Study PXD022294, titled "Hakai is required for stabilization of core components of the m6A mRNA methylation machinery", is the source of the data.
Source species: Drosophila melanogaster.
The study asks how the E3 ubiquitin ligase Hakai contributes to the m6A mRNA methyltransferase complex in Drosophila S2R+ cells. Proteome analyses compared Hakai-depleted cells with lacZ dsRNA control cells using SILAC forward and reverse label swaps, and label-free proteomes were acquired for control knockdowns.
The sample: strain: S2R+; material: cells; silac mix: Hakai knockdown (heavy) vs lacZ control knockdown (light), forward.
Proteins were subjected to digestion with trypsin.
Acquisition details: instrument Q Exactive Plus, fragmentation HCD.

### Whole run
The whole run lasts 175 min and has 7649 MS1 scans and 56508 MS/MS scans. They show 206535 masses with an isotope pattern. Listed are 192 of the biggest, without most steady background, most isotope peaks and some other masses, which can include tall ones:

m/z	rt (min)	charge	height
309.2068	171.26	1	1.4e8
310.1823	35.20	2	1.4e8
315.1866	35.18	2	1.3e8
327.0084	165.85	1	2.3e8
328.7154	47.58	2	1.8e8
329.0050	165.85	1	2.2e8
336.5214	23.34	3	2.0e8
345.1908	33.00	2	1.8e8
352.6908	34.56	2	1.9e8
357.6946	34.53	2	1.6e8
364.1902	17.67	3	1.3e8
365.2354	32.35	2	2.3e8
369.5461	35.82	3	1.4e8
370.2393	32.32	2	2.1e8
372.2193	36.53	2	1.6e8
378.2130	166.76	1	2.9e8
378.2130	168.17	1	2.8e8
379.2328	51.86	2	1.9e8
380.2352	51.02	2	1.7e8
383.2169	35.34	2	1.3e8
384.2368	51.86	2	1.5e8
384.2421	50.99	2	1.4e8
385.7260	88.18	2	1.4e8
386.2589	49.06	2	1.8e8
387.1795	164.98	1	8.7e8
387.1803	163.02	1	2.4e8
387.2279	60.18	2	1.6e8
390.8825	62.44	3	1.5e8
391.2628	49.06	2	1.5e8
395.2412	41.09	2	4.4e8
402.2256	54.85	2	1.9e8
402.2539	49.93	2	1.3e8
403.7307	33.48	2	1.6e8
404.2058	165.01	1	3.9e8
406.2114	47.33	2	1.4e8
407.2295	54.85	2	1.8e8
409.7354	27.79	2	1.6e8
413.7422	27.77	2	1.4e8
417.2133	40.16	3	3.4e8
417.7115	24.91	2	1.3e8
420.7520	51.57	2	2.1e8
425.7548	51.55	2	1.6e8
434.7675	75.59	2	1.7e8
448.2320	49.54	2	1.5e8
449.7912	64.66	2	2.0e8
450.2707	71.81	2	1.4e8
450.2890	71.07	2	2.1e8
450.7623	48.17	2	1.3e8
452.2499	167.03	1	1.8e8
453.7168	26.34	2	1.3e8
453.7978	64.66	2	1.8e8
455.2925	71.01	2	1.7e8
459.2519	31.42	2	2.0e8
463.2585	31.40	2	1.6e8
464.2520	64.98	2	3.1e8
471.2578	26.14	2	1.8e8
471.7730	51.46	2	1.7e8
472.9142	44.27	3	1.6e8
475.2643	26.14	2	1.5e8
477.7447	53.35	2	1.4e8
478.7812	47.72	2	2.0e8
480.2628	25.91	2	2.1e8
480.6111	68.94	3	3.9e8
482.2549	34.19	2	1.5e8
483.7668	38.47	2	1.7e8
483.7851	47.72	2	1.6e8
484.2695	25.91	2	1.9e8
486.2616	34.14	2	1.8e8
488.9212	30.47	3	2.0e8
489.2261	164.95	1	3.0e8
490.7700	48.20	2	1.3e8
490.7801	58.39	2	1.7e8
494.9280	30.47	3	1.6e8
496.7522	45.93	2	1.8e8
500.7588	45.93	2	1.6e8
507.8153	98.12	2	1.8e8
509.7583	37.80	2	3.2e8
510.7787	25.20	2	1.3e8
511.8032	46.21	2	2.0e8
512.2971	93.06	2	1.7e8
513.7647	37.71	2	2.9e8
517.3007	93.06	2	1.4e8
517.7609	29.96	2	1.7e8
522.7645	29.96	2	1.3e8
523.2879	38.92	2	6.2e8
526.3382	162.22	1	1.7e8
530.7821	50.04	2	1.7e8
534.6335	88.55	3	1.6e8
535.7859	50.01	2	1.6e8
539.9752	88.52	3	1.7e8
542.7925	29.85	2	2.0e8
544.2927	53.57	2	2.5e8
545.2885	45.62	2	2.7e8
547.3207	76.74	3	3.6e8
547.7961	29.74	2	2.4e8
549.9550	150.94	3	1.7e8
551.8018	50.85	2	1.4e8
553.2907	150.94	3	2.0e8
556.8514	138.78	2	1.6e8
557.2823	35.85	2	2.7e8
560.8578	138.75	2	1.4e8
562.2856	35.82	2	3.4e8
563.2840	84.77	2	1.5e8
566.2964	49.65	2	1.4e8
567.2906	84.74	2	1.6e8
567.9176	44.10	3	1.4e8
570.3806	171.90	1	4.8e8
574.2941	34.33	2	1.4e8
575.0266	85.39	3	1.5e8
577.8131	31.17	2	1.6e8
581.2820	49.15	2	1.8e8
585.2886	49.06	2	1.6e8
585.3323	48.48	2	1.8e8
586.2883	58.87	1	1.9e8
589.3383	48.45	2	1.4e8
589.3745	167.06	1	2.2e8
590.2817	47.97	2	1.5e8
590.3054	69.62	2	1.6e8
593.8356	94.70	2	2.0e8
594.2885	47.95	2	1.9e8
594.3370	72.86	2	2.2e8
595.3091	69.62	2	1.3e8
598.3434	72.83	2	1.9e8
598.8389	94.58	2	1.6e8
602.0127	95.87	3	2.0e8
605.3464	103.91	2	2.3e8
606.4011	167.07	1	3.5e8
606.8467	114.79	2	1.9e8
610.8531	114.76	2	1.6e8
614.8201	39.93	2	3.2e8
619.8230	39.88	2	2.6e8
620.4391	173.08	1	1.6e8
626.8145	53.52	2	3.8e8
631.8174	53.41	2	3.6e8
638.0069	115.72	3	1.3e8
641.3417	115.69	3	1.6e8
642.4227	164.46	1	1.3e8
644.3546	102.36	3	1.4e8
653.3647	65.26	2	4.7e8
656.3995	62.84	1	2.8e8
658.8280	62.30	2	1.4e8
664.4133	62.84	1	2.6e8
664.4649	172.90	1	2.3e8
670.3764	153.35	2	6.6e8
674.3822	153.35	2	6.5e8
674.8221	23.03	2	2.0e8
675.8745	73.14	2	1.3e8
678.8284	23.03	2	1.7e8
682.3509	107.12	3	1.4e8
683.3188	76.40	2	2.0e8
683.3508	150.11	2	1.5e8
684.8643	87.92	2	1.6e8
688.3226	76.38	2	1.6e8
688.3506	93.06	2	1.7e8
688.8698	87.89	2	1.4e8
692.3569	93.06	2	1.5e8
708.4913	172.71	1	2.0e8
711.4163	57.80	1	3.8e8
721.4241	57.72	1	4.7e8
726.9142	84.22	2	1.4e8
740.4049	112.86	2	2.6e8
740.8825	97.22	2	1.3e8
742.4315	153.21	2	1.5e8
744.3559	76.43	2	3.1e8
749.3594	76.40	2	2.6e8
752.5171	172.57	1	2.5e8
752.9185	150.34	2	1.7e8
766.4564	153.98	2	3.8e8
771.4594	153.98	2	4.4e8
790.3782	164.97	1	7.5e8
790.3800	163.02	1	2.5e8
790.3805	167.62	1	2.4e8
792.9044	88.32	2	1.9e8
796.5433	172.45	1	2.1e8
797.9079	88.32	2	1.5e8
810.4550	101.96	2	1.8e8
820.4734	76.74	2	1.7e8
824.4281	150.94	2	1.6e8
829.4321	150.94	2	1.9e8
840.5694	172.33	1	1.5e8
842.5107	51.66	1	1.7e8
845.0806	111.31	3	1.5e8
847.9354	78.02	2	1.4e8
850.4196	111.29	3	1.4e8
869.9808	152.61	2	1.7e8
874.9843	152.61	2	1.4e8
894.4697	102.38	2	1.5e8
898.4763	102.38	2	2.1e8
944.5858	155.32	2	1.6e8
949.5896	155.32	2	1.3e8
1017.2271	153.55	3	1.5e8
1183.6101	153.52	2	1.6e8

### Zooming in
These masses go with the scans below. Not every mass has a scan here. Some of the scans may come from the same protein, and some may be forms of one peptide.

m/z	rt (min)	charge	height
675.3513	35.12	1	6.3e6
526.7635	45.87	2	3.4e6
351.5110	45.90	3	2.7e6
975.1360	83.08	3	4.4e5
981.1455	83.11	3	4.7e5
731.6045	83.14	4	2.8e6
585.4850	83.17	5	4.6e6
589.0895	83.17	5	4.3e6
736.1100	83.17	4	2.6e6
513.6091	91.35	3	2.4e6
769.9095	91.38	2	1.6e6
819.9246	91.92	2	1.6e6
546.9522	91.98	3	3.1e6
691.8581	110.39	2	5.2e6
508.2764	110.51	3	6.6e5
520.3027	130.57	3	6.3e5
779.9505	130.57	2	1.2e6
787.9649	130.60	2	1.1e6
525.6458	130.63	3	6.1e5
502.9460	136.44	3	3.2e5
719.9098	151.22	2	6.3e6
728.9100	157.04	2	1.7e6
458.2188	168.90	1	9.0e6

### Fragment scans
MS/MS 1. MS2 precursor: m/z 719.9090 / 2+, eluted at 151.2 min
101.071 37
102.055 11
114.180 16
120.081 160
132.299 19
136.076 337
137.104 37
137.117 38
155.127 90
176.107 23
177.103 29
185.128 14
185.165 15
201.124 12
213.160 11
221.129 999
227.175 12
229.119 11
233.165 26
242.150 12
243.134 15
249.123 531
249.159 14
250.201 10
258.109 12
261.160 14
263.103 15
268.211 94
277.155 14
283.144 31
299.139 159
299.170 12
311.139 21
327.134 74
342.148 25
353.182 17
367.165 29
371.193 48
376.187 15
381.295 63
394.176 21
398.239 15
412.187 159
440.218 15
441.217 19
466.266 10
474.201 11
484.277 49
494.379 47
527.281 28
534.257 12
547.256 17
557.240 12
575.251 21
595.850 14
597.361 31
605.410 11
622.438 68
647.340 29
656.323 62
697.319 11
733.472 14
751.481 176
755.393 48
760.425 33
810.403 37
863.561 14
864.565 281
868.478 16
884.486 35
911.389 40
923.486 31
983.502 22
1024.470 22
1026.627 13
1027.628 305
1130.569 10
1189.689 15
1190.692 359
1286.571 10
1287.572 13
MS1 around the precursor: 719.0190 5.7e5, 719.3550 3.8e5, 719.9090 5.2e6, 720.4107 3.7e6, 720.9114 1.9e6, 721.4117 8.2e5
Possible sequences:
1. TFYYLEQLILK[Label:13C(6)15N(2)], 0.99
Protein: 60S ribosomal export protein NMD3 (Nmd3, O46050)
Marked peaks: 221.13 a2, 249.12 b2, 1190.69 y9, 136.08 imm(Y), 1027.63 y8, 864.57 y7, 751.48 y6, 120.08 imm(F), 299.14 internal-YY-CO, 412.19 b3, 268.21 y2, 155.13 y1, 327.13 internal-YY, 622.44 y5, 381.30 y3, 484.28 internal-LEQL, 371.19 internal-LEQ, 494.38 y4, 137.12 y1-H2O, 101.07 imm(Q), 283.14 internal-FY-CO, 311.14 internal-FY, 394.18 b3-H2O, 575.25 b4, 353.18 internal-LEQ-H2O, 547.26 a4, 243.13 internal-LE, 440.22 internal-YYL, 595.85 y9++, 249.16 internal-YL-CO, 277.16 internal-YL, 733.47 y6-H2O, 534.26 internal-YLEQ, 227.18 internal-LI, 557.24 b4-H2O, 242.15 internal-QL, 258.11 internal-EQ, 474.20 internal-FYY, 605.41 y5-NH3, 102.06 imm(E), 250.20 y2-H2O

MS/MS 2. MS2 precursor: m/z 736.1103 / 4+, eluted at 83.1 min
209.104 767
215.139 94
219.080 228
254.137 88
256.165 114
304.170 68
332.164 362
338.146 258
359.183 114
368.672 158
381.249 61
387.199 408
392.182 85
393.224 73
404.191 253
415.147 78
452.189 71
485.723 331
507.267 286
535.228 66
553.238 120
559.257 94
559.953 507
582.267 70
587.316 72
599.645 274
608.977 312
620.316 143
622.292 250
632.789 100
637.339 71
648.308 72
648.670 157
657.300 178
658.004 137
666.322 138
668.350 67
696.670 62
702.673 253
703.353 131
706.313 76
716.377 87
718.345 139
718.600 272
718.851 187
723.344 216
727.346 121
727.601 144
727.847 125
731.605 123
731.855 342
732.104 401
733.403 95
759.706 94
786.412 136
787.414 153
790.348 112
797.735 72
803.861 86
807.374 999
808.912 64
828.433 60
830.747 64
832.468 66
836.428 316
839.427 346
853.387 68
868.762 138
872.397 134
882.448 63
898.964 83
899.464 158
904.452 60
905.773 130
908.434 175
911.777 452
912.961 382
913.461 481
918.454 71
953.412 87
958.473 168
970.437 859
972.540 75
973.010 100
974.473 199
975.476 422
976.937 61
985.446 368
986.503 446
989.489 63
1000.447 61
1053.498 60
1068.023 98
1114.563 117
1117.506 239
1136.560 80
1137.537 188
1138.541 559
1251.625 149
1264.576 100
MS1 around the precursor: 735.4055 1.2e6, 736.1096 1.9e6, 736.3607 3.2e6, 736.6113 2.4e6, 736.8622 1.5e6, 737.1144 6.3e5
Possible sequences:
1. AHENTLGIK[Label:13C(6)15N(2)]PEHGGLDFFYANDNHAR[Label:13C(6)15N(4)], 0.99
Protein: 60S ribosomal export protein NMD3 (Nmd3, O46050)
Marked peaks: 807.37 y7, 970.44 y8, 209.10 b2, 559.95 b16+++, 913.46 b17++ iso1, 911.78 y24+++, 986.50 b18++, 732.10 prec-NH3++++ iso1, 912.96 b17++, 985.45 y17++, 839.43 b16++, 731.86 prec-NH3++++, 485.72 y8++, 836.43 b8, 608.98 b17+++, 507.27 y4, 718.60 y25++++ iso1, 338.15 b3, 702.67 y18+++, 404.19 y7++, 622.29 y5, 1117.51 y9, 723.34 b7, 718.85 y25++++ iso2, 657.30 y17+++, 368.67 y6++, 718.35 y25++++, 666.32 b6, 868.76 y23+++, 658.00 b18+++, 872.40 y15++, 731.61 prec-H2O++++, 553.24 b5, 256.17 y2, 790.35 y7-NH3, 1264.58 y10, 632.79 y10++, 1068.02 b19++, 559.26 y9++, 215.14 internal-TL, 254.14 y4++, 953.41 y8-NH3, 803.86 y14++, 706.31 b7-NH3, 972.54 b9, 393.22 y3, 648.31 b6-H2O, 452.19 b4, 668.35 b12++, 535.23 b5-H2O, 830.75 y22+++, 976.94 y17-NH3++, 904.45 b17-NH3++, 1053.50 y18++

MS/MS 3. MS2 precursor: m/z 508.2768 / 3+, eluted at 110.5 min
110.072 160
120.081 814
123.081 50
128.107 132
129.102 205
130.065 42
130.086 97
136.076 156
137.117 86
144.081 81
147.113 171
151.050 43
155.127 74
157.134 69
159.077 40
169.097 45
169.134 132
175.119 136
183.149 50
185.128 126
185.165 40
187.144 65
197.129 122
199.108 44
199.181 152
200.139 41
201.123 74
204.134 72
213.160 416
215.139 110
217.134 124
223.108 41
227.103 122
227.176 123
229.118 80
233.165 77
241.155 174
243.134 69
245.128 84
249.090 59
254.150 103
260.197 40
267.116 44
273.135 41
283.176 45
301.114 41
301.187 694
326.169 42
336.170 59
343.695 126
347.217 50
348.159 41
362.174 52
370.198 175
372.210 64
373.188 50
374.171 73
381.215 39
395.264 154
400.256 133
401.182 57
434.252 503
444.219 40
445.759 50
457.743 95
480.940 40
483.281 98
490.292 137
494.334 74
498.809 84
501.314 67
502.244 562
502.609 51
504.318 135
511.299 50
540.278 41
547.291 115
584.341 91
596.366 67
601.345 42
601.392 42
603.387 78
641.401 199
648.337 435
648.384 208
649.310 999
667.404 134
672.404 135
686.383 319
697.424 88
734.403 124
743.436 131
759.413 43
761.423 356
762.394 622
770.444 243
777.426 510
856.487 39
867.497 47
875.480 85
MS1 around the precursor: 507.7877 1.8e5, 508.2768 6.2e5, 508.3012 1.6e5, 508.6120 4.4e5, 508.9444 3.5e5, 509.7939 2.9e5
Possible sequences:
1. RMVDFLLTM[Oxidation]VPGK, 0.99
Protein: 60S ribosomal export protein NMD3 (Nmd3, O46050)
Marked peaks: 649.31 b5, 120.08 imm(F), 301.19 y3, 762.39 b6, 502.24 b4, 648.34 y6, 761.42 y7, 129.10 y1-H2O, 147.11 y1, 400.26 y4, 734.40 a6, 547.29 y5, 254.15 internal-VPG, 130.09 y1-NH3, 584.34 y6-CH4SO, 697.42 y7-CH4SO, 875.48 b7, 204.13 y2, 372.21 y7-H2O++, 401.18 internal-M[Oxidation]VPG, 362.17 internal-VDF, 373.19 b6-NH3++, 283.18 y3-H2O, 348.16 internal-TM[Oxidation]V, 381.22 y7++

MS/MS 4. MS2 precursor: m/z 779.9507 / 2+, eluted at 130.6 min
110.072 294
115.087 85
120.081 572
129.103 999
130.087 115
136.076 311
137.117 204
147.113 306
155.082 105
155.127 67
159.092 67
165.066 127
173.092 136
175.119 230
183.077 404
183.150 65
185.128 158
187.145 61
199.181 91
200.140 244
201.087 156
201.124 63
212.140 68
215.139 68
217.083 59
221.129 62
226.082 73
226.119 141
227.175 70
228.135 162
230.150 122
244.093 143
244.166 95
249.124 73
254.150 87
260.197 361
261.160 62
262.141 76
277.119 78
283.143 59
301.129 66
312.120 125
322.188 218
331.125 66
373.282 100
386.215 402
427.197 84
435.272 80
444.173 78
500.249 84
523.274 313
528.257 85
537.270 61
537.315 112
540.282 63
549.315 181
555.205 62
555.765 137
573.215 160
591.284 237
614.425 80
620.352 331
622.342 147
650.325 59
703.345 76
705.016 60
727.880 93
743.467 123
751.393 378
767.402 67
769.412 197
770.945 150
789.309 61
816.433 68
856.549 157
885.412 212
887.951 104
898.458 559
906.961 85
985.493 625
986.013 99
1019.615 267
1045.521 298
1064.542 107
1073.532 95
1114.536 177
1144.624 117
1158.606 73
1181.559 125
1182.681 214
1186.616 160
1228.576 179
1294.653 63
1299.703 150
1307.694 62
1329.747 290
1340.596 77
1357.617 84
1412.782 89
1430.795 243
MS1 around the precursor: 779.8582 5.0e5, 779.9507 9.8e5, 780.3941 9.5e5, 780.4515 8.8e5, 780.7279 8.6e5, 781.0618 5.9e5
Possible sequences:
1. KTFYYLEQLILK, 0.99
Protein: 60S ribosomal export protein NMD3 (Nmd3, O46050)
Marked peaks: 129.10 y1-H2O, 120.08 imm(F), 260.20 y2, 136.08 imm(Y), 147.11 y1, 1329.75 y10, 1019.62 y8, 1430.80 y11, 1182.68 y9, 1186.62 b9, 856.55 y7, 1299.70 b10, 770.95 prec-H2O++, 743.47 y6, 230.15 b2, 130.09 y1-NH3, 373.28 y3, 1073.53 b8, 1412.78 b11, 614.43 y5, 703.35 b5, 212.14 b2-H2O, 816.43 b6, 540.28 b4, 537.27 b8++
Likely also present: NIYHIDEPQALFEFVHPNR/3 at m/z 780.39, with 175.12 y1, 228.14 b2, 386.22 y3, 523.27 y4, 528.26 b4, 622.34 y5, 769.41 y6, 885.41 b7, 898.46 y7, 1045.52 y8, 1158.61 y9, 1181.56 b10, 1294.65 b11

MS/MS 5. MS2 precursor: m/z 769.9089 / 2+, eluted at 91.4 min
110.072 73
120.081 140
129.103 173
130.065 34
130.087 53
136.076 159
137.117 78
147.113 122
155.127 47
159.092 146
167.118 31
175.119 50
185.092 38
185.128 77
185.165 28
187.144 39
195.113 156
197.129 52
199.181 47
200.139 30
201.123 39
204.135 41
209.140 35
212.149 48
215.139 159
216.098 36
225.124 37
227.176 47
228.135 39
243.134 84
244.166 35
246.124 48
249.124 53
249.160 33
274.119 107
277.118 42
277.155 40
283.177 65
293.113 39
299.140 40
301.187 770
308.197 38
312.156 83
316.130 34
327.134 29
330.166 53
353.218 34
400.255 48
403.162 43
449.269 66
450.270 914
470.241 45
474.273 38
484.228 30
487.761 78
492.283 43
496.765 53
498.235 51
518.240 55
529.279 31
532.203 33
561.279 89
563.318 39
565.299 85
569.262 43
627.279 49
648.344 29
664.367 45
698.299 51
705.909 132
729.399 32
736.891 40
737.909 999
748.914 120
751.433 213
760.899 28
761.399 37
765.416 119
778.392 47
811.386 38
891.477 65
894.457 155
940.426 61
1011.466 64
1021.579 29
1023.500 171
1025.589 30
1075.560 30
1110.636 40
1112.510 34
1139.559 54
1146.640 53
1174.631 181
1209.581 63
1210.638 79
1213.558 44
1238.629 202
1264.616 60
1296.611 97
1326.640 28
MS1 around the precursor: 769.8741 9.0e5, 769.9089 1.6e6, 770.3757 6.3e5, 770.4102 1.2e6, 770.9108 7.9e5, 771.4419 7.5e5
Compared with scan 3, the neutral mass is about 15.99 Da heavier. The peaks in common include scan 3's y1, y2, y3, y4 and y6. Moved by the same mass: that scan's b4 to 518.24, b6 to 778.39, b7 to 891.48.
Possible sequences:
1. RM[Oxidation]VDFLLTM[Oxidation]VPGK, 0.99
Protein: 60S ribosomal export protein NMD3 (Nmd3, O46050)
Marked peaks: 737.91 prec-CH4SO++, 301.19 y3, 1238.63 b10, 1174.63 b10-CH4SO, 129.10 y1-H2O, 120.08 imm(F), 147.11 y1, 561.28 b9-H2O++, 1210.64 a10, 487.76 b8-H2O++, 283.18 y3-H2O, 891.48 b7, 518.24 b4, 1139.56 b9, 496.77 b8++, 130.09 y1-NH3, 400.26 y4, 778.39 b6, 204.14 y2, 761.40 prec-NH3++, 1075.56 b9-CH4SO, 648.34 y6, 1021.58 y9, 760.90 prec-H2O++

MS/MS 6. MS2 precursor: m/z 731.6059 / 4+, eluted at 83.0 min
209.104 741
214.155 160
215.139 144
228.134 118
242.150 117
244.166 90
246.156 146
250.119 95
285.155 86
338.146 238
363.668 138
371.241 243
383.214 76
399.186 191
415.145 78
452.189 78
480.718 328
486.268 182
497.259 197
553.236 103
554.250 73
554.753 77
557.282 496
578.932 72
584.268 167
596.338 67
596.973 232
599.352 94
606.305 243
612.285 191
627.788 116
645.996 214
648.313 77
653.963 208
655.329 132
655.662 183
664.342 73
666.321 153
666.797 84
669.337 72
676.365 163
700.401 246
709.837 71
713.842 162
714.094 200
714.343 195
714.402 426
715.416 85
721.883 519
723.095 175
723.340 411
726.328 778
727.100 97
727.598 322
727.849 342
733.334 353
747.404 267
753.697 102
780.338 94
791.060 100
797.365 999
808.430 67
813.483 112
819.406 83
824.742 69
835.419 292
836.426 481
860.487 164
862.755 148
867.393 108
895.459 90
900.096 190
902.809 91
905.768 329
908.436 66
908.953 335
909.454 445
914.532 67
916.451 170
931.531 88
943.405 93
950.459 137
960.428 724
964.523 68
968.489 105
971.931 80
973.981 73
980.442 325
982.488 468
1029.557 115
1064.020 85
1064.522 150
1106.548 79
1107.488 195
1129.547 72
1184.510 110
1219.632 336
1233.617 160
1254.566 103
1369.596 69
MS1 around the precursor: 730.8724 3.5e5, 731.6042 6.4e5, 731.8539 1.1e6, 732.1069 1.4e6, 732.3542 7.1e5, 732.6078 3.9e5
Compared with scan 2, this peptide measures about 18.02 Da lighter. The peaks in common include scan 2's b2, b3, b4, b5, b6, b7 and b8. Moved by the same mass, divided by the ion's charge: that scan's y22+++ to 824.74, y23+++ to 862.76, y24+++ to 905.77, y25++++ to 713.84.
Possible sequences:
1. AHENTLGIKPEHGGLDFFYANDNHAR, 0.99
Protein: 60S ribosomal export protein NMD3 (Nmd3, O46050)
Marked peaks: 797.37 y7, 726.33 y6, 209.10 b2, 960.43 y8, 557.28 b16+++, 836.43 b8, 982.49 b18++, 909.45 b17++ iso1, 723.34 b7, 733.33 y12-NH3++, 908.95 b17++, 905.77 y24+++, 480.72 y8++, 980.44 y17++, 835.42 b16++, 606.31 b17+++, 338.15 b3, 653.96 y17+++, 714.09 y25++++ iso1, 497.26 y4, 714.34 y25++++ iso2, 1107.49 y9, 399.19 y7++, 612.29 y5, 655.66 b18+++ iso1, 713.84 y25++++, 666.32 b6, 1064.52 b19++ iso1, 862.76 y23+++, 246.16 y2, 215.14 internal-TL, 363.67 y6++, 655.33 b18+++, 627.79 y10++, 867.39 y15++, 1254.57 y10, 553.24 b5, 791.06 y21+++, 727.10 prec-H2O++++, 780.34 y7-NH3, 943.41 y8-NH3, 1064.02 b19++, 819.41 b8-NH3, 971.93 y17-NH3++, 452.19 b4, 648.31 b6-H2O, 554.75 y9++ iso1, 383.21 y3, 664.34 b12++, 973.98 b18-NH3++, 554.25 y9++, 1129.55 y20++, 824.74 y22+++, 1369.60 y11, 964.52 b9, 808.43 a8
Likely also present: INGM[Oxidation]DTLTIDPVR/2 at m/z 730.87, with 228.13 b2, 285.16 b3, 371.24 y3, 486.27 y4, 599.35 y5, 700.40 y6, 813.48 y7, 914.53 y8, 1029.56 y9, 1233.62 y11

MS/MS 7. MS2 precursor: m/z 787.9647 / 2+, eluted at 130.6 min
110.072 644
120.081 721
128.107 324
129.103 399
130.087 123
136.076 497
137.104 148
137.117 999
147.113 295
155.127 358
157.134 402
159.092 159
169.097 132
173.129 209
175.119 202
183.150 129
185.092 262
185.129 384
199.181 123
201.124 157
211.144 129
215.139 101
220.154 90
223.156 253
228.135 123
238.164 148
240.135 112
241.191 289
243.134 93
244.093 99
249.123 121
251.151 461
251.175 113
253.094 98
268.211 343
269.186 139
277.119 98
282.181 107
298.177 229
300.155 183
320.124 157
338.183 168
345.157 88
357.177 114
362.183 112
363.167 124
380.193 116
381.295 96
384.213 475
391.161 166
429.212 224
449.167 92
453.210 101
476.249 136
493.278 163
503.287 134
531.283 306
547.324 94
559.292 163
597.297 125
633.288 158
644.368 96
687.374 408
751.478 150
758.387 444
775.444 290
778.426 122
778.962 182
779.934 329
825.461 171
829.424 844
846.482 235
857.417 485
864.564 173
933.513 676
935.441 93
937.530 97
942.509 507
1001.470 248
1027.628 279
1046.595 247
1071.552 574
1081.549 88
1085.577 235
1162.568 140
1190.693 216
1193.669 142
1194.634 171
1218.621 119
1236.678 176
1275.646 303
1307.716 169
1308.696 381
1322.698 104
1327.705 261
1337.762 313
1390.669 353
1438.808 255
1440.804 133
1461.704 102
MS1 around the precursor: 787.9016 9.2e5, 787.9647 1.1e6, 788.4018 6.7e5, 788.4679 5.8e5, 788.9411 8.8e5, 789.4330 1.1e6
Compared with scan 1, the neutral mass is about 136.11 Da heavier. The peaks in common include that scan's y1, y2, y3, y6, y7, y8 and y9.
Possible sequences:
1. K[Label:13C(6)15N(2)]TFYYLEQLILK[Label:13C(6)15N(2)], 0.99
Protein: 60S ribosomal export protein NMD3 (Nmd3, O46050)
Marked peaks: 137.12 y1-H2O, 120.08 imm(F), 136.08 imm(Y), 155.13 y1, 268.21 y2, 1337.76 y10, 1027.63 y8, 1438.81 y11, 1190.69 y9, 778.96 prec-H2O++, 864.56 y7, 1194.63 b9, 1307.72 b10, 751.48 y6, 238.16 b2, 381.30 y3, 220.15 b2-H2O, 1081.55 b8

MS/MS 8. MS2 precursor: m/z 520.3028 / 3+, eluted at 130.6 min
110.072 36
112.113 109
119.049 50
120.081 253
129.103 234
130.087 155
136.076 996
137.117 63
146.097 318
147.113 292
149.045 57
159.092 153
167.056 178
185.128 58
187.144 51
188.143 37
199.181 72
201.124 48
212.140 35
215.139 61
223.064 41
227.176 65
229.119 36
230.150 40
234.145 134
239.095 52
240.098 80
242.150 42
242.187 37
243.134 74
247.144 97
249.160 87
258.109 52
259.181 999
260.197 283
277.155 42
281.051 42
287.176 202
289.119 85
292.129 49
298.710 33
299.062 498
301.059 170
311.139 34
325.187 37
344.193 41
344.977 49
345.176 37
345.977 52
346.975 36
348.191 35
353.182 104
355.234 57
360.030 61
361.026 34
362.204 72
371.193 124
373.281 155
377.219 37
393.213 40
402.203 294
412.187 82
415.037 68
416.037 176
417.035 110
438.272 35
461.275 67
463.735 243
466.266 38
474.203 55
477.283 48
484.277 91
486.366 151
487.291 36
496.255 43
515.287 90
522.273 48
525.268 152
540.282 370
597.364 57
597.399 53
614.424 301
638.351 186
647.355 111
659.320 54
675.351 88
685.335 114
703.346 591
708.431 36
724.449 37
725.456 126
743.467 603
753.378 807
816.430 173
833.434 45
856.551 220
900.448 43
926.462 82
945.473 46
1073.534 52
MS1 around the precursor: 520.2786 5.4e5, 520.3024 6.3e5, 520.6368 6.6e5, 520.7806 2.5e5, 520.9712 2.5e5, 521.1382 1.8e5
The same neutral mass as scan 4, at another charge and at about the same time. Shared peaks include scan 4's b6, b8, y1, y2, y3, y5, y6 and y7.
Possible sequences:
1. KTFYYLEQLILK, 0.99
Protein: 60S ribosomal export protein NMD3 (Nmd3, O46050)
Marked peaks: 136.08 imm(Y), 743.47 y6, 703.35 b5, 540.28 b4, 614.42 y5, 147.11 y1, 260.20 y2, 120.08 imm(F), 129.10 y1-H2O, 856.55 y7, 816.43 b6, 130.09 y1-NH3, 373.28 y3, 486.37 y4, 725.46 y6-H2O, 371.19 internal-LEQ, 685.34 b5-H2O, 353.18 internal-LEQ-H2O, 484.28 internal-LEQL, 675.35 a5, 412.19 internal-TFY, 355.23 internal-QLI, 474.20 internal-FYY, 597.40 y5-NH3, 1073.53 b8, 187.14 y3++, 522.27 b4-H2O, 945.47 b7, 230.15 b2, 377.22 b3, 242.19 y2-H2O, 212.14 b2-H2O

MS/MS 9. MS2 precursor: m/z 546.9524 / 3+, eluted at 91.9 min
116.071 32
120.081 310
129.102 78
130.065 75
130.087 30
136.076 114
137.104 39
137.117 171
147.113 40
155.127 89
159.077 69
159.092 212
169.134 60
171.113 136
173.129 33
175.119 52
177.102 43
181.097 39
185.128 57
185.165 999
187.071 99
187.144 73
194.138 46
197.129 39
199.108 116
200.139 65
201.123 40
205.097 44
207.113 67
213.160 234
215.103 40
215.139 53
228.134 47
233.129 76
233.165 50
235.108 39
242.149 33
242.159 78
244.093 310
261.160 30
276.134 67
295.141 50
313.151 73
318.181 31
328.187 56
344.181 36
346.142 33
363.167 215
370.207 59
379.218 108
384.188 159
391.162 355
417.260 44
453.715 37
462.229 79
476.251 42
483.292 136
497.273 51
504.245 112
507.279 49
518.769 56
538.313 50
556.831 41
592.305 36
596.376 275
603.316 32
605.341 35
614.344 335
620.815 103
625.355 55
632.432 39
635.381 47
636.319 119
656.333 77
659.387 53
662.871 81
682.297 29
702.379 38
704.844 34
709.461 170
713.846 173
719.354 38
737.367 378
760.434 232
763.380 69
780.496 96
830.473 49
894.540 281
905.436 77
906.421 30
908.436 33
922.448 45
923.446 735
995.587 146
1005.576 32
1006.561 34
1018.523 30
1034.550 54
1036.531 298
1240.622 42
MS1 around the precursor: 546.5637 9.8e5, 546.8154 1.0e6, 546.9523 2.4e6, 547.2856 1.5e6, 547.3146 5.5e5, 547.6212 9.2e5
Possible sequences:
1. LVDAGFIWTEQHSK[Label:13C(6)15N(2)], 0.99
Protein: 60S ribosomal export protein NMD3 (Nmd3, O46050)
Marked peaks: 185.17 a2, 923.45 y7, 737.37 y6, 391.16 internal-DAGF, 120.08 imm(F), 244.09 internal-DAG, 1036.53 y8, 213.16 b2, 159.09 imm(W), 713.85 y12++, 137.12 y1-H2O, 636.32 y5, 379.22 y3, 620.82 y10++, 187.07 internal-DA, 155.13 y1, 462.23 y7++, 242.16 y2, 656.33 y11++, 905.44 y7-H2O, 763.38 y13++, 159.08 internal-DA-CO, 276.13 internal-AGF, 328.19 b3, 518.77 y8++, 233.17 internal-FI-CO, 507.28 y4, 205.10 internal-GF, 177.10 internal-GF-CO, 1240.62 y10, 215.10 internal-VD, 719.35 y6-H2O, 453.72 y7-NH3++, 592.31 y9++, 704.84 y12-H2O++, 603.32 b6, 318.18 internal-GFI, 1018.52 y8-H2O, 906.42 y7-NH3, 261.16 internal-FI

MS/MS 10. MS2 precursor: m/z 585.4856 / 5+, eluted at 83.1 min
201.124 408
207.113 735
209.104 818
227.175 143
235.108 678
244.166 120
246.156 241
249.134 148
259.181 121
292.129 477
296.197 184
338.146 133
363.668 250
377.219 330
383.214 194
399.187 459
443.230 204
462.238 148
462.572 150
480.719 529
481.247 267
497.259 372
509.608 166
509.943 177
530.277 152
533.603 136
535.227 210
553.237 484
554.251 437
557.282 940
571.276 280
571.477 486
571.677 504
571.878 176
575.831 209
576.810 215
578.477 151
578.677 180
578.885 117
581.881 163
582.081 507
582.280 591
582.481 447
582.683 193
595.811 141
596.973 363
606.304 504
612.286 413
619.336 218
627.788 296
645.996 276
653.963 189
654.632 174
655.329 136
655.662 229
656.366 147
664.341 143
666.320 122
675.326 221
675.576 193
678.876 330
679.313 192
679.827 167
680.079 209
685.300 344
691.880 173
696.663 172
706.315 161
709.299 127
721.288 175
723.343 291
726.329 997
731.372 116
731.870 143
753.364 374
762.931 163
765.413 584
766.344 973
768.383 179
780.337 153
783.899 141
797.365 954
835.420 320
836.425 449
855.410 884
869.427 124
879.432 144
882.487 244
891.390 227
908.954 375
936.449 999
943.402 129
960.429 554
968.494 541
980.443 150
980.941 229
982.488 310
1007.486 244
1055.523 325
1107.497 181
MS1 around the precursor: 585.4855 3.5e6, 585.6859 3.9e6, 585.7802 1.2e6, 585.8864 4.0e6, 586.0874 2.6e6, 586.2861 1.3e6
The same neutral mass as scan 6, at another charge and at about the same time. Recurring here: that scan's y7++, y8, y8++, y9, y9++, y10++, y17++ and y17+++.
Possible sequences:
1. AHENTLGIKPEHGGLDFFYANDNHAR, 0.99
Protein: 60S ribosomal export protein NMD3 (Nmd3, O46050)
Marked peaks: 726.33 y6, 797.37 y7, 557.28 b16+++, 209.10 b2, 207.11 internal-YA-CO, 235.11 internal-YA, 582.28 prec-NH3^5 iso1, 960.43 y8, 480.72 y8++, 582.08 prec-NH3^5, 571.68 y25^5 iso2, 606.30 b17+++, 571.48 y25^5 iso1, 553.24 b5, 399.19 y7++, 836.43 b8, 582.48 prec-NH3^5 iso2, 554.25 y9++, 612.29 y5, 908.95 b17++, 753.36 y20+++, 497.26 y4, 685.30 y11++, 835.42 b16++, 982.49 b18++, 627.79 y10++, 723.34 b7, 571.28 y25^5, 481.25 b14+++, 363.67 y6++, 246.16 y2, 655.66 b18+++ iso1, 980.94 y17++ iso1, 535.23 b5-H2O, 443.23 b12+++, 383.21 y3, 582.68 prec-NH3^5 iso3, 653.96 y17+++, 1107.50 y9, 571.88 y25^5 iso3, 696.66 y18+++, 581.88 prec-H2O^5, 706.32 b7-NH3, 780.34 y7-NH3, 980.44 y17++, 462.57 b13+++ iso1, 249.13 y4++, 462.24 b13+++, 664.34 b12++, 595.81 b11++, 655.33 b18+++, 338.15 b3, 943.40 y8-NH3, 709.30 y6-NH3, 666.32 b6
Likely also present: LSISETYDLK/2 at m/z 584.81, with 201.12 b2, 768.38 y6, 855.41 y7, 968.49 y8, 1055.52 y9

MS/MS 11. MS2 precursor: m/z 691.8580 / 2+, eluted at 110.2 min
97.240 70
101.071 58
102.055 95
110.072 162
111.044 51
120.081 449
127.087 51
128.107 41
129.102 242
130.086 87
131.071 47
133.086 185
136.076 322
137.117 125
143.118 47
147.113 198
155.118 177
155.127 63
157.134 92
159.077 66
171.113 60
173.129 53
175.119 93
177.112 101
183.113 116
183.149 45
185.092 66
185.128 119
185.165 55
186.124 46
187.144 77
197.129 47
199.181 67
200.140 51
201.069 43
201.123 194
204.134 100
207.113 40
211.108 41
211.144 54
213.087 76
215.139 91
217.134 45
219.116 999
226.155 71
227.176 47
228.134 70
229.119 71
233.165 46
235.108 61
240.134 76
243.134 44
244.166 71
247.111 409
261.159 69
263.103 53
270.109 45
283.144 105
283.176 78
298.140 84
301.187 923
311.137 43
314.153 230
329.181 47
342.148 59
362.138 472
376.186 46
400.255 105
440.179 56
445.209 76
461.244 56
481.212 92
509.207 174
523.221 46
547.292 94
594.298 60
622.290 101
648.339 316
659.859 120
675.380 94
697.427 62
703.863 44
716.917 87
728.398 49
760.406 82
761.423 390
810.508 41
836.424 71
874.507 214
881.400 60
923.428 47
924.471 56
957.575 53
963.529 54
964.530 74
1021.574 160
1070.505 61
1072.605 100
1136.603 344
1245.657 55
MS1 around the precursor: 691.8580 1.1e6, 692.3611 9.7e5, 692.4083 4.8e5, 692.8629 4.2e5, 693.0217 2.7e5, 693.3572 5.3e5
Relative to scan 3, the neutral mass is about 140.11 Da lighter. The peaks in common include that scan's y1, y2, y3, y4, y5, y6 and y7. Moved by the same mass: that scan's b4 to 362.14 (b3 here), b5 to 509.21 (b4 here), b6 to 622.29 (b5 here).
Possible sequences:
1. M[Oxidation]VDFLLTM[Oxidation]VPGK, 0.99
Protein: 60S ribosomal export protein NMD3 (Nmd3, O46050)
Marked peaks: 219.12 a2, 301.19 y3, 362.14 b3, 120.08 imm(F), 247.11 b2, 761.42 y7, 1136.60 y10, 648.34 y6, 129.10 y1-H2O, 874.51 y8, 147.11 y1, 509.21 b4, 1021.57 y9, 659.86 prec-CH4SO++, 183.11 b2-CH4SO, 400.26 y4, 622.29 b5, 204.13 y2, 1072.61 y10-CH4SO, 547.29 y5, 481.21 a4, 215.14 internal-LT, 130.09 y1-NH3, 298.14 b3-CH4SO, 283.18 y3-H2O, 187.14 internal-LT-CO, 445.21 b4-CH4SO, 836.42 b7, 261.16 internal-FL, 199.18 internal-LL-CO, 697.43 y7-CH4SO, 235.11 internal-DF-CO, 594.30 a5, 461.24 internal-LTM[Oxidation]V, 263.10 internal-DF, 957.58 y9-CH4SO, 227.18 internal-LL, 197.13 internal-VP, 376.19 internal-DFL, 233.17 internal-FL-CO, 186.12 y2-H2O, 810.51 y8-CH4SO

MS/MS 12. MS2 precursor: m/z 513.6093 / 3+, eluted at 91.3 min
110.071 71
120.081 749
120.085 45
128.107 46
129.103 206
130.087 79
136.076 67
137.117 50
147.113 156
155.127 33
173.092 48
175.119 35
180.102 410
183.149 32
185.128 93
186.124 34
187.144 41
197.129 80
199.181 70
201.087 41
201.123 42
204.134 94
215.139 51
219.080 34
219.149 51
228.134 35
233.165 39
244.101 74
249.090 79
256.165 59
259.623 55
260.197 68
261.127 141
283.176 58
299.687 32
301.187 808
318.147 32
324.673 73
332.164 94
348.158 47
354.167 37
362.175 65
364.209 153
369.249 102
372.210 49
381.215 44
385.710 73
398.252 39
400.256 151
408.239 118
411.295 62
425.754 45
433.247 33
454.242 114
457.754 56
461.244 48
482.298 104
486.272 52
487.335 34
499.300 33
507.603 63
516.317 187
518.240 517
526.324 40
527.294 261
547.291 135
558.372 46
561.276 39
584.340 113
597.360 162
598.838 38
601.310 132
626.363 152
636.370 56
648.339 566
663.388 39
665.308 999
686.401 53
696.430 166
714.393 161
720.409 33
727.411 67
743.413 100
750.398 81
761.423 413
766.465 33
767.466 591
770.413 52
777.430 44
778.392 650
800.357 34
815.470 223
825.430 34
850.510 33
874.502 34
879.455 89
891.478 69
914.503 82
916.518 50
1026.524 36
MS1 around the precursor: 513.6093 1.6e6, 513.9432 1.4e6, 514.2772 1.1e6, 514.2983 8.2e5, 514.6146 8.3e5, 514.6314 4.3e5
Same neutral mass as scan 5, at another charge and at about the same time. Shared peaks include scan 5's b4, b6, b7, y1, y2, y3, y4 and y6.
Possible sequences:
1. RM[Oxidation]VDFLLTM[Oxidation]VPGK, 0.99
Protein: 60S ribosomal export protein NMD3 (Nmd3, O46050)
Marked peaks: 665.31 b5, 301.19 y3, 120.08 imm(F), 778.39 b6, 648.34 y6, 518.24 b4, 761.42 y7, 129.10 y1-H2O, 714.39 b6-CH4SO, 147.11 y1, 400.26 y4, 547.29 y5, 601.31 b5-CH4SO, 454.24 b4-CH4SO, 584.34 y6-CH4SO, 743.41 y7-H2O, 204.13 y2, 750.40 a6, 197.13 internal-VP, 130.09 y1-NH3, 249.09 internal-TM[Oxidation], 324.67 y6++, 891.48 b7, 362.18 internal-LTM[Oxidation], 507.60 prec-H2O+++, 283.18 y3-H2O, 259.62 b4++, 215.14 internal-LT, 372.21 y7-H2O++, 461.24 internal-LTM[Oxidation]V, 348.16 internal-TM[Oxidation]V, 381.22 y7++, 187.14 internal-LT-CO, 561.28 b9-H2O++, 186.12 y2-H2O, 874.50 y8

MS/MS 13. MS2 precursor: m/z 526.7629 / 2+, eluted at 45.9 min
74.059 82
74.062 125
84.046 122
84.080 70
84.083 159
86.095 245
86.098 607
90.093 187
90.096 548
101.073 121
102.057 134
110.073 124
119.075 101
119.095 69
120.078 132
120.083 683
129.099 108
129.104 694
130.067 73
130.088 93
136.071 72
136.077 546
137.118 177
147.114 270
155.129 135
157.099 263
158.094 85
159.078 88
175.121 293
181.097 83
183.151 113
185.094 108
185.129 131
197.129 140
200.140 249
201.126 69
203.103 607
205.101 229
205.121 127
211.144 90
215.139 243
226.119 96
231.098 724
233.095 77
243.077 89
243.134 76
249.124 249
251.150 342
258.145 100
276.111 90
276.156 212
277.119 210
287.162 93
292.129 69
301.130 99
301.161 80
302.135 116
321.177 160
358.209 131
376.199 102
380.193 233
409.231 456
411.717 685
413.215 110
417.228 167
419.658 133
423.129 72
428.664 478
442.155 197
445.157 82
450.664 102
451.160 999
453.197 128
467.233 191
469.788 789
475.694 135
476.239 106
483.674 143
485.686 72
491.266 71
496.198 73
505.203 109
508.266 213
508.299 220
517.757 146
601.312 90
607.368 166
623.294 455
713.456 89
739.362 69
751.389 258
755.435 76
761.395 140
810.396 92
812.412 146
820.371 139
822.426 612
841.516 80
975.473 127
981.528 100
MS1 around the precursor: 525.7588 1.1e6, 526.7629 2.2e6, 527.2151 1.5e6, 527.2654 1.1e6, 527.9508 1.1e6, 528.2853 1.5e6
Possible sequences:
1. TEAKDFWR, 0.99
Protein: 60S ribosomal export protein NMD3 (Nmd3, O46050)
Marked peaks: 231.10 b2, 411.72 y6++, 120.08 imm(F), 822.43 y6, 203.10 a2, 623.29 y4, 175.12 y1, 751.39 y5, 508.27 y3, 467.23 y7-H2O++, 517.76 prec-H2O++, 102.06 imm(E), 302.14 b3, 476.24 y7++, 376.20 y5++, 158.09 y1-NH3, 74.06 a1, 84.08 imm(K-NH3)

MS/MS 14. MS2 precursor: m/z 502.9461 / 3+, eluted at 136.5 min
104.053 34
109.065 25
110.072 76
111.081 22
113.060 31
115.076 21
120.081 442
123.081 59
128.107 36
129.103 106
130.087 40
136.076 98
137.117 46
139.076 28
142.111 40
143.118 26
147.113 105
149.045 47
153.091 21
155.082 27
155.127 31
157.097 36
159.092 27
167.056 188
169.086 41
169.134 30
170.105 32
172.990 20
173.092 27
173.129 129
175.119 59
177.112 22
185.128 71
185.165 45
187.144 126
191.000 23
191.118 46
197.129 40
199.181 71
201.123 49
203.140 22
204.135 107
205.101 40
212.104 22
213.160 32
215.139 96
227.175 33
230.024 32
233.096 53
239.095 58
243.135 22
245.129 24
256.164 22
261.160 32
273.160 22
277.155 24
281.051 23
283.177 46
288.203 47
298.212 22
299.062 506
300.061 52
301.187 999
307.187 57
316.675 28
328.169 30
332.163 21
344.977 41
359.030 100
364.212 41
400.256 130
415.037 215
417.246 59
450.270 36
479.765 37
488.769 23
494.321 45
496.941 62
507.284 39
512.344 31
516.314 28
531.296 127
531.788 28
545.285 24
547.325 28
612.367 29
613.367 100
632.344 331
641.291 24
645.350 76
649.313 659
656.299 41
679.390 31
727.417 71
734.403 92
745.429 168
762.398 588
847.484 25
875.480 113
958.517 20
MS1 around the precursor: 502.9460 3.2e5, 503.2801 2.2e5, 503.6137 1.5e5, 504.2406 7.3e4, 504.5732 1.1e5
Compared with scan 3, the neutral mass is about 15.99 Da lighter. The peaks in common include scan 3's b5, b6, b7, y1, y2, y3 and y4. Moved by the same mass: that scan's y5 to 531.30, y6 to 632.34, y7 to 745.43.
Possible sequences:
1. RMVDFLLTMVPGK, 0.99
Protein: 60S ribosomal export protein NMD3 (Nmd3, O46050)
Marked peaks: 301.19 y3, 649.31 b5, 762.40 b6, 120.08 imm(F), 632.34 y6, 745.43 y7, 400.26 y4, 531.30 y5, 187.14 internal-LT-CO, 875.48 b7, 204.14 y2, 129.10 y1-H2O, 147.11 y1, 215.14 internal-LT, 734.40 a6, 199.18 internal-LL-CO, 727.42 y7-H2O, 496.94 prec-H2O+++, 233.10 internal-TM, 283.18 y3-H2O, 364.21 y7-H2O++, 205.10 internal-TM-CO, 130.09 y1-NH3, 197.13 internal-VP, 479.77 b8-H2O++, 104.05 imm(M), 227.18 internal-LL, 261.16 internal-FL, 328.17 internal-MVP, 169.13 internal-VP-CO, 316.68 y6++, 155.08 internal-PG, 847.48 a7, 545.29 b9-H2O++, 488.77 b8++, 332.16 internal-TMV, 958.52 b8-H2O

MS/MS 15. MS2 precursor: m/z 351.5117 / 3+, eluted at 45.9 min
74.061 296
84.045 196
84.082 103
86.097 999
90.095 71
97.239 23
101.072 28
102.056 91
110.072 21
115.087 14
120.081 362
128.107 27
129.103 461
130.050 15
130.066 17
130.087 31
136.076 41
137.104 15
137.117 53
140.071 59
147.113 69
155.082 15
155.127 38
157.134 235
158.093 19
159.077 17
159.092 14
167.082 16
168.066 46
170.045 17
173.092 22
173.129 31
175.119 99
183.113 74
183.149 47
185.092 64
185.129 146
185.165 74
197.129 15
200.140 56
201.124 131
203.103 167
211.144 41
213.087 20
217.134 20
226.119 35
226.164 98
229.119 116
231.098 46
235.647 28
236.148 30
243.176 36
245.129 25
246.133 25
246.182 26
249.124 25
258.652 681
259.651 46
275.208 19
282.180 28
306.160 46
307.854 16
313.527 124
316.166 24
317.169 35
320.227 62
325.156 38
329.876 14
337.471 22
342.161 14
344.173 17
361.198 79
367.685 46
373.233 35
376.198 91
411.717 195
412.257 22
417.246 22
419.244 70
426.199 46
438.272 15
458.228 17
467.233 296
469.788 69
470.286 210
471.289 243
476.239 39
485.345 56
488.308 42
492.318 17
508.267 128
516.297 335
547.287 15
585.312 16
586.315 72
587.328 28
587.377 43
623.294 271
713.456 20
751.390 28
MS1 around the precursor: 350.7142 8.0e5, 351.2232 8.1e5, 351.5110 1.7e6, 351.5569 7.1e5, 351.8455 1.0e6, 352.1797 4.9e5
The same neutral mass as scan 13, at another charge and at about the same time. Shared peaks include that scan's b2, y1, y3, y4, y5, y5++, y6++ and y7++.
Possible sequences:
1. TEAKDFWR, 0.99
Protein: 60S ribosomal export protein NMD3 (Nmd3, O46050)
Marked peaks: 120.08 imm(F), 74.06 a1, 467.23 y7-H2O++, 623.29 y4, 84.05 imm(E-H2O), 411.72 y6++, 203.10 a2, 508.27 y3, 84.08 imm(K-NH3), 175.12 y1, 376.20 y5++, 102.06 imm(E), 361.20 y2, 231.10 b2, 367.69 y5-NH3++, 476.24 y7++, 751.39 y5, 213.09 b2-H2O, 158.09 y1-NH3, 344.17 y2-NH3, 159.09 imm(W)

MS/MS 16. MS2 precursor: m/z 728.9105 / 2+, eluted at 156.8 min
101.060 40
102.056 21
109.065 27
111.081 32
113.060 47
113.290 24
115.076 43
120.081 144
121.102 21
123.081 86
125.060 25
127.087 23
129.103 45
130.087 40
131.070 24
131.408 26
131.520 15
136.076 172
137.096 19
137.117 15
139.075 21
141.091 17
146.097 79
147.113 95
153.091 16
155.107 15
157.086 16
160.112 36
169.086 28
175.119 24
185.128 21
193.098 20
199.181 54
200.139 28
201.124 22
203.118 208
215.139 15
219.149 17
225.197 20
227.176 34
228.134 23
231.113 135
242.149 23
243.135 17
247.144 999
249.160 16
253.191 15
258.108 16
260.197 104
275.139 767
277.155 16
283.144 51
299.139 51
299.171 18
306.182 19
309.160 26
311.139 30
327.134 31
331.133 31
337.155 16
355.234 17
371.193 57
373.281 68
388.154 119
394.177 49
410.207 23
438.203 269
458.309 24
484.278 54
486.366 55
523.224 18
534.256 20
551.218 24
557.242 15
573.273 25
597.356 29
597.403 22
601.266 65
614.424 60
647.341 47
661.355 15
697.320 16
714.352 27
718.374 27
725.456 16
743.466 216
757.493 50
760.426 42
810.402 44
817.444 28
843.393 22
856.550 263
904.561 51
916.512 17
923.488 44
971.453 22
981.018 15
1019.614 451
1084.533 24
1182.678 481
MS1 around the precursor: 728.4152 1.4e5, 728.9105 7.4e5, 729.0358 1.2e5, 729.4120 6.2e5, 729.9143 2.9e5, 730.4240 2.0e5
Relative to scan 8, the neutral mass is about 102.08 Da lighter. The peaks in common include scan 8's y1, y2, y3, y4, y5, y6 and y7. Shifted by that mass: that scan's b3 to 275.14 (b2 here), b4 to 438.20 (b3 here), b5 to 601.27 (b4 here), b6 to 714.35 (b5 here), b7 to 843.39 (b6 here).
Possible sequences:
1. [Delta:H(2)C(2)]-TFYYLEQLILK, 0.65
2. something unlisted, 0.35
Protein: 60S ribosomal export protein NMD3 (Nmd3, O46050), if the peptide is right
Marked peaks: 247.14 a2, 275.14 b2, 1182.68 y9, 1019.61 y8, 438.20 b3, 856.55 y7, 743.47 y6, 136.08 imm(Y), 120.08 imm(F), 260.20 y2, 147.11 y1, 373.28 y3, 601.27 b4, 614.42 y5, 371.19 internal-LEQ, 486.37 y4, 484.28 internal-LEQL, 199.18 internal-LI-CO, 283.14 internal-FY-CO, 299.14 internal-YY-CO, 129.10 y1-H2O, 130.09 y1-NH3, 227.18 internal-LI, 327.13 internal-YY, 311.14 internal-FY, 714.35 b5, 573.27 a4, 1084.53 b8, 410.21 a3, 242.15 internal-QL, 597.40 y5-NH3, 843.39 b6, 971.45 b7, 102.06 imm(E), 534.26 internal-YLEQ, 355.23 internal-QLI, 243.14 internal-LE, 258.11 internal-EQ, 725.46 y6-H2O, 249.16 internal-YL-CO, 277.16 internal-YL, 215.14 internal-LE-CO

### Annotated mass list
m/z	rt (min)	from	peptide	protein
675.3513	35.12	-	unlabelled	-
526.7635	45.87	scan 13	TEAKDFWR	Nmd3
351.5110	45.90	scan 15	TEAKDFWR	Nmd3
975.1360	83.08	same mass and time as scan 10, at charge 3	AHENTLGIKPEHGGLDFFYANDNHAR	Nmd3
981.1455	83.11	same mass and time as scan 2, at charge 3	AHENTLGIK[Label:13C(6)15N(2)]PEHGGLDFFYANDNHAR[Label:13C(6)15N(4)]	Nmd3
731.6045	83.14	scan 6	AHENTLGIKPEHGGLDFFYANDNHAR	Nmd3
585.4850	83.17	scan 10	AHENTLGIKPEHGGLDFFYANDNHAR	Nmd3
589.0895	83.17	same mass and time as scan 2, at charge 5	AHENTLGIK[Label:13C(6)15N(2)]PEHGGLDFFYANDNHAR[Label:13C(6)15N(4)]	Nmd3
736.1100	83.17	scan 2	AHENTLGIK[Label:13C(6)15N(2)]PEHGGLDFFYANDNHAR[Label:13C(6)15N(4)]	Nmd3
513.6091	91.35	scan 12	RM[Oxidation]VDFLLTM[Oxidation]VPGK	Nmd3
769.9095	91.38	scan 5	RM[Oxidation]VDFLLTM[Oxidation]VPGK	Nmd3
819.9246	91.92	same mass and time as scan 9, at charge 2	LVDAGFIWTEQHSK[Label:13C(6)15N(2)]	Nmd3
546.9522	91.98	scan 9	LVDAGFIWTEQHSK[Label:13C(6)15N(2)]	Nmd3
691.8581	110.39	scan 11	M[Oxidation]VDFLLTM[Oxidation]VPGK	Nmd3
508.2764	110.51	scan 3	RMVDFLLTM[Oxidation]VPGK	Nmd3
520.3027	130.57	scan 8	KTFYYLEQLILK	Nmd3
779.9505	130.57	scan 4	KTFYYLEQLILK	Nmd3
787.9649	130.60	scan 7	K[Label:13C(6)15N(2)]TFYYLEQLILK[Label:13C(6)15N(2)]	Nmd3
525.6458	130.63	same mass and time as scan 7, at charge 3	K[Label:13C(6)15N(2)]TFYYLEQLILK[Label:13C(6)15N(2)]	Nmd3
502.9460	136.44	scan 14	RMVDFLLTMVPGK	Nmd3
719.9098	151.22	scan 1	TFYYLEQLILK[Label:13C(6)15N(2)]	Nmd3
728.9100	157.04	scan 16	[Delta:H(2)C(2)]-TFYYLEQLILK (uncertain)	Nmd3, if the peptide is right
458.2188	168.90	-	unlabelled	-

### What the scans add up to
- Scans 1, 2, 3, 4, 5, 6, 7, 8, 9, 10, 11, 12, 13, 14 and 15: 7 peptides of 60S ribosomal export protein NMD3 (Nmd3, O46050). These scans cover residues 104-117, 156-163, 176-187 and 190-228 of its 521 residues. Scan 16 may belong here too.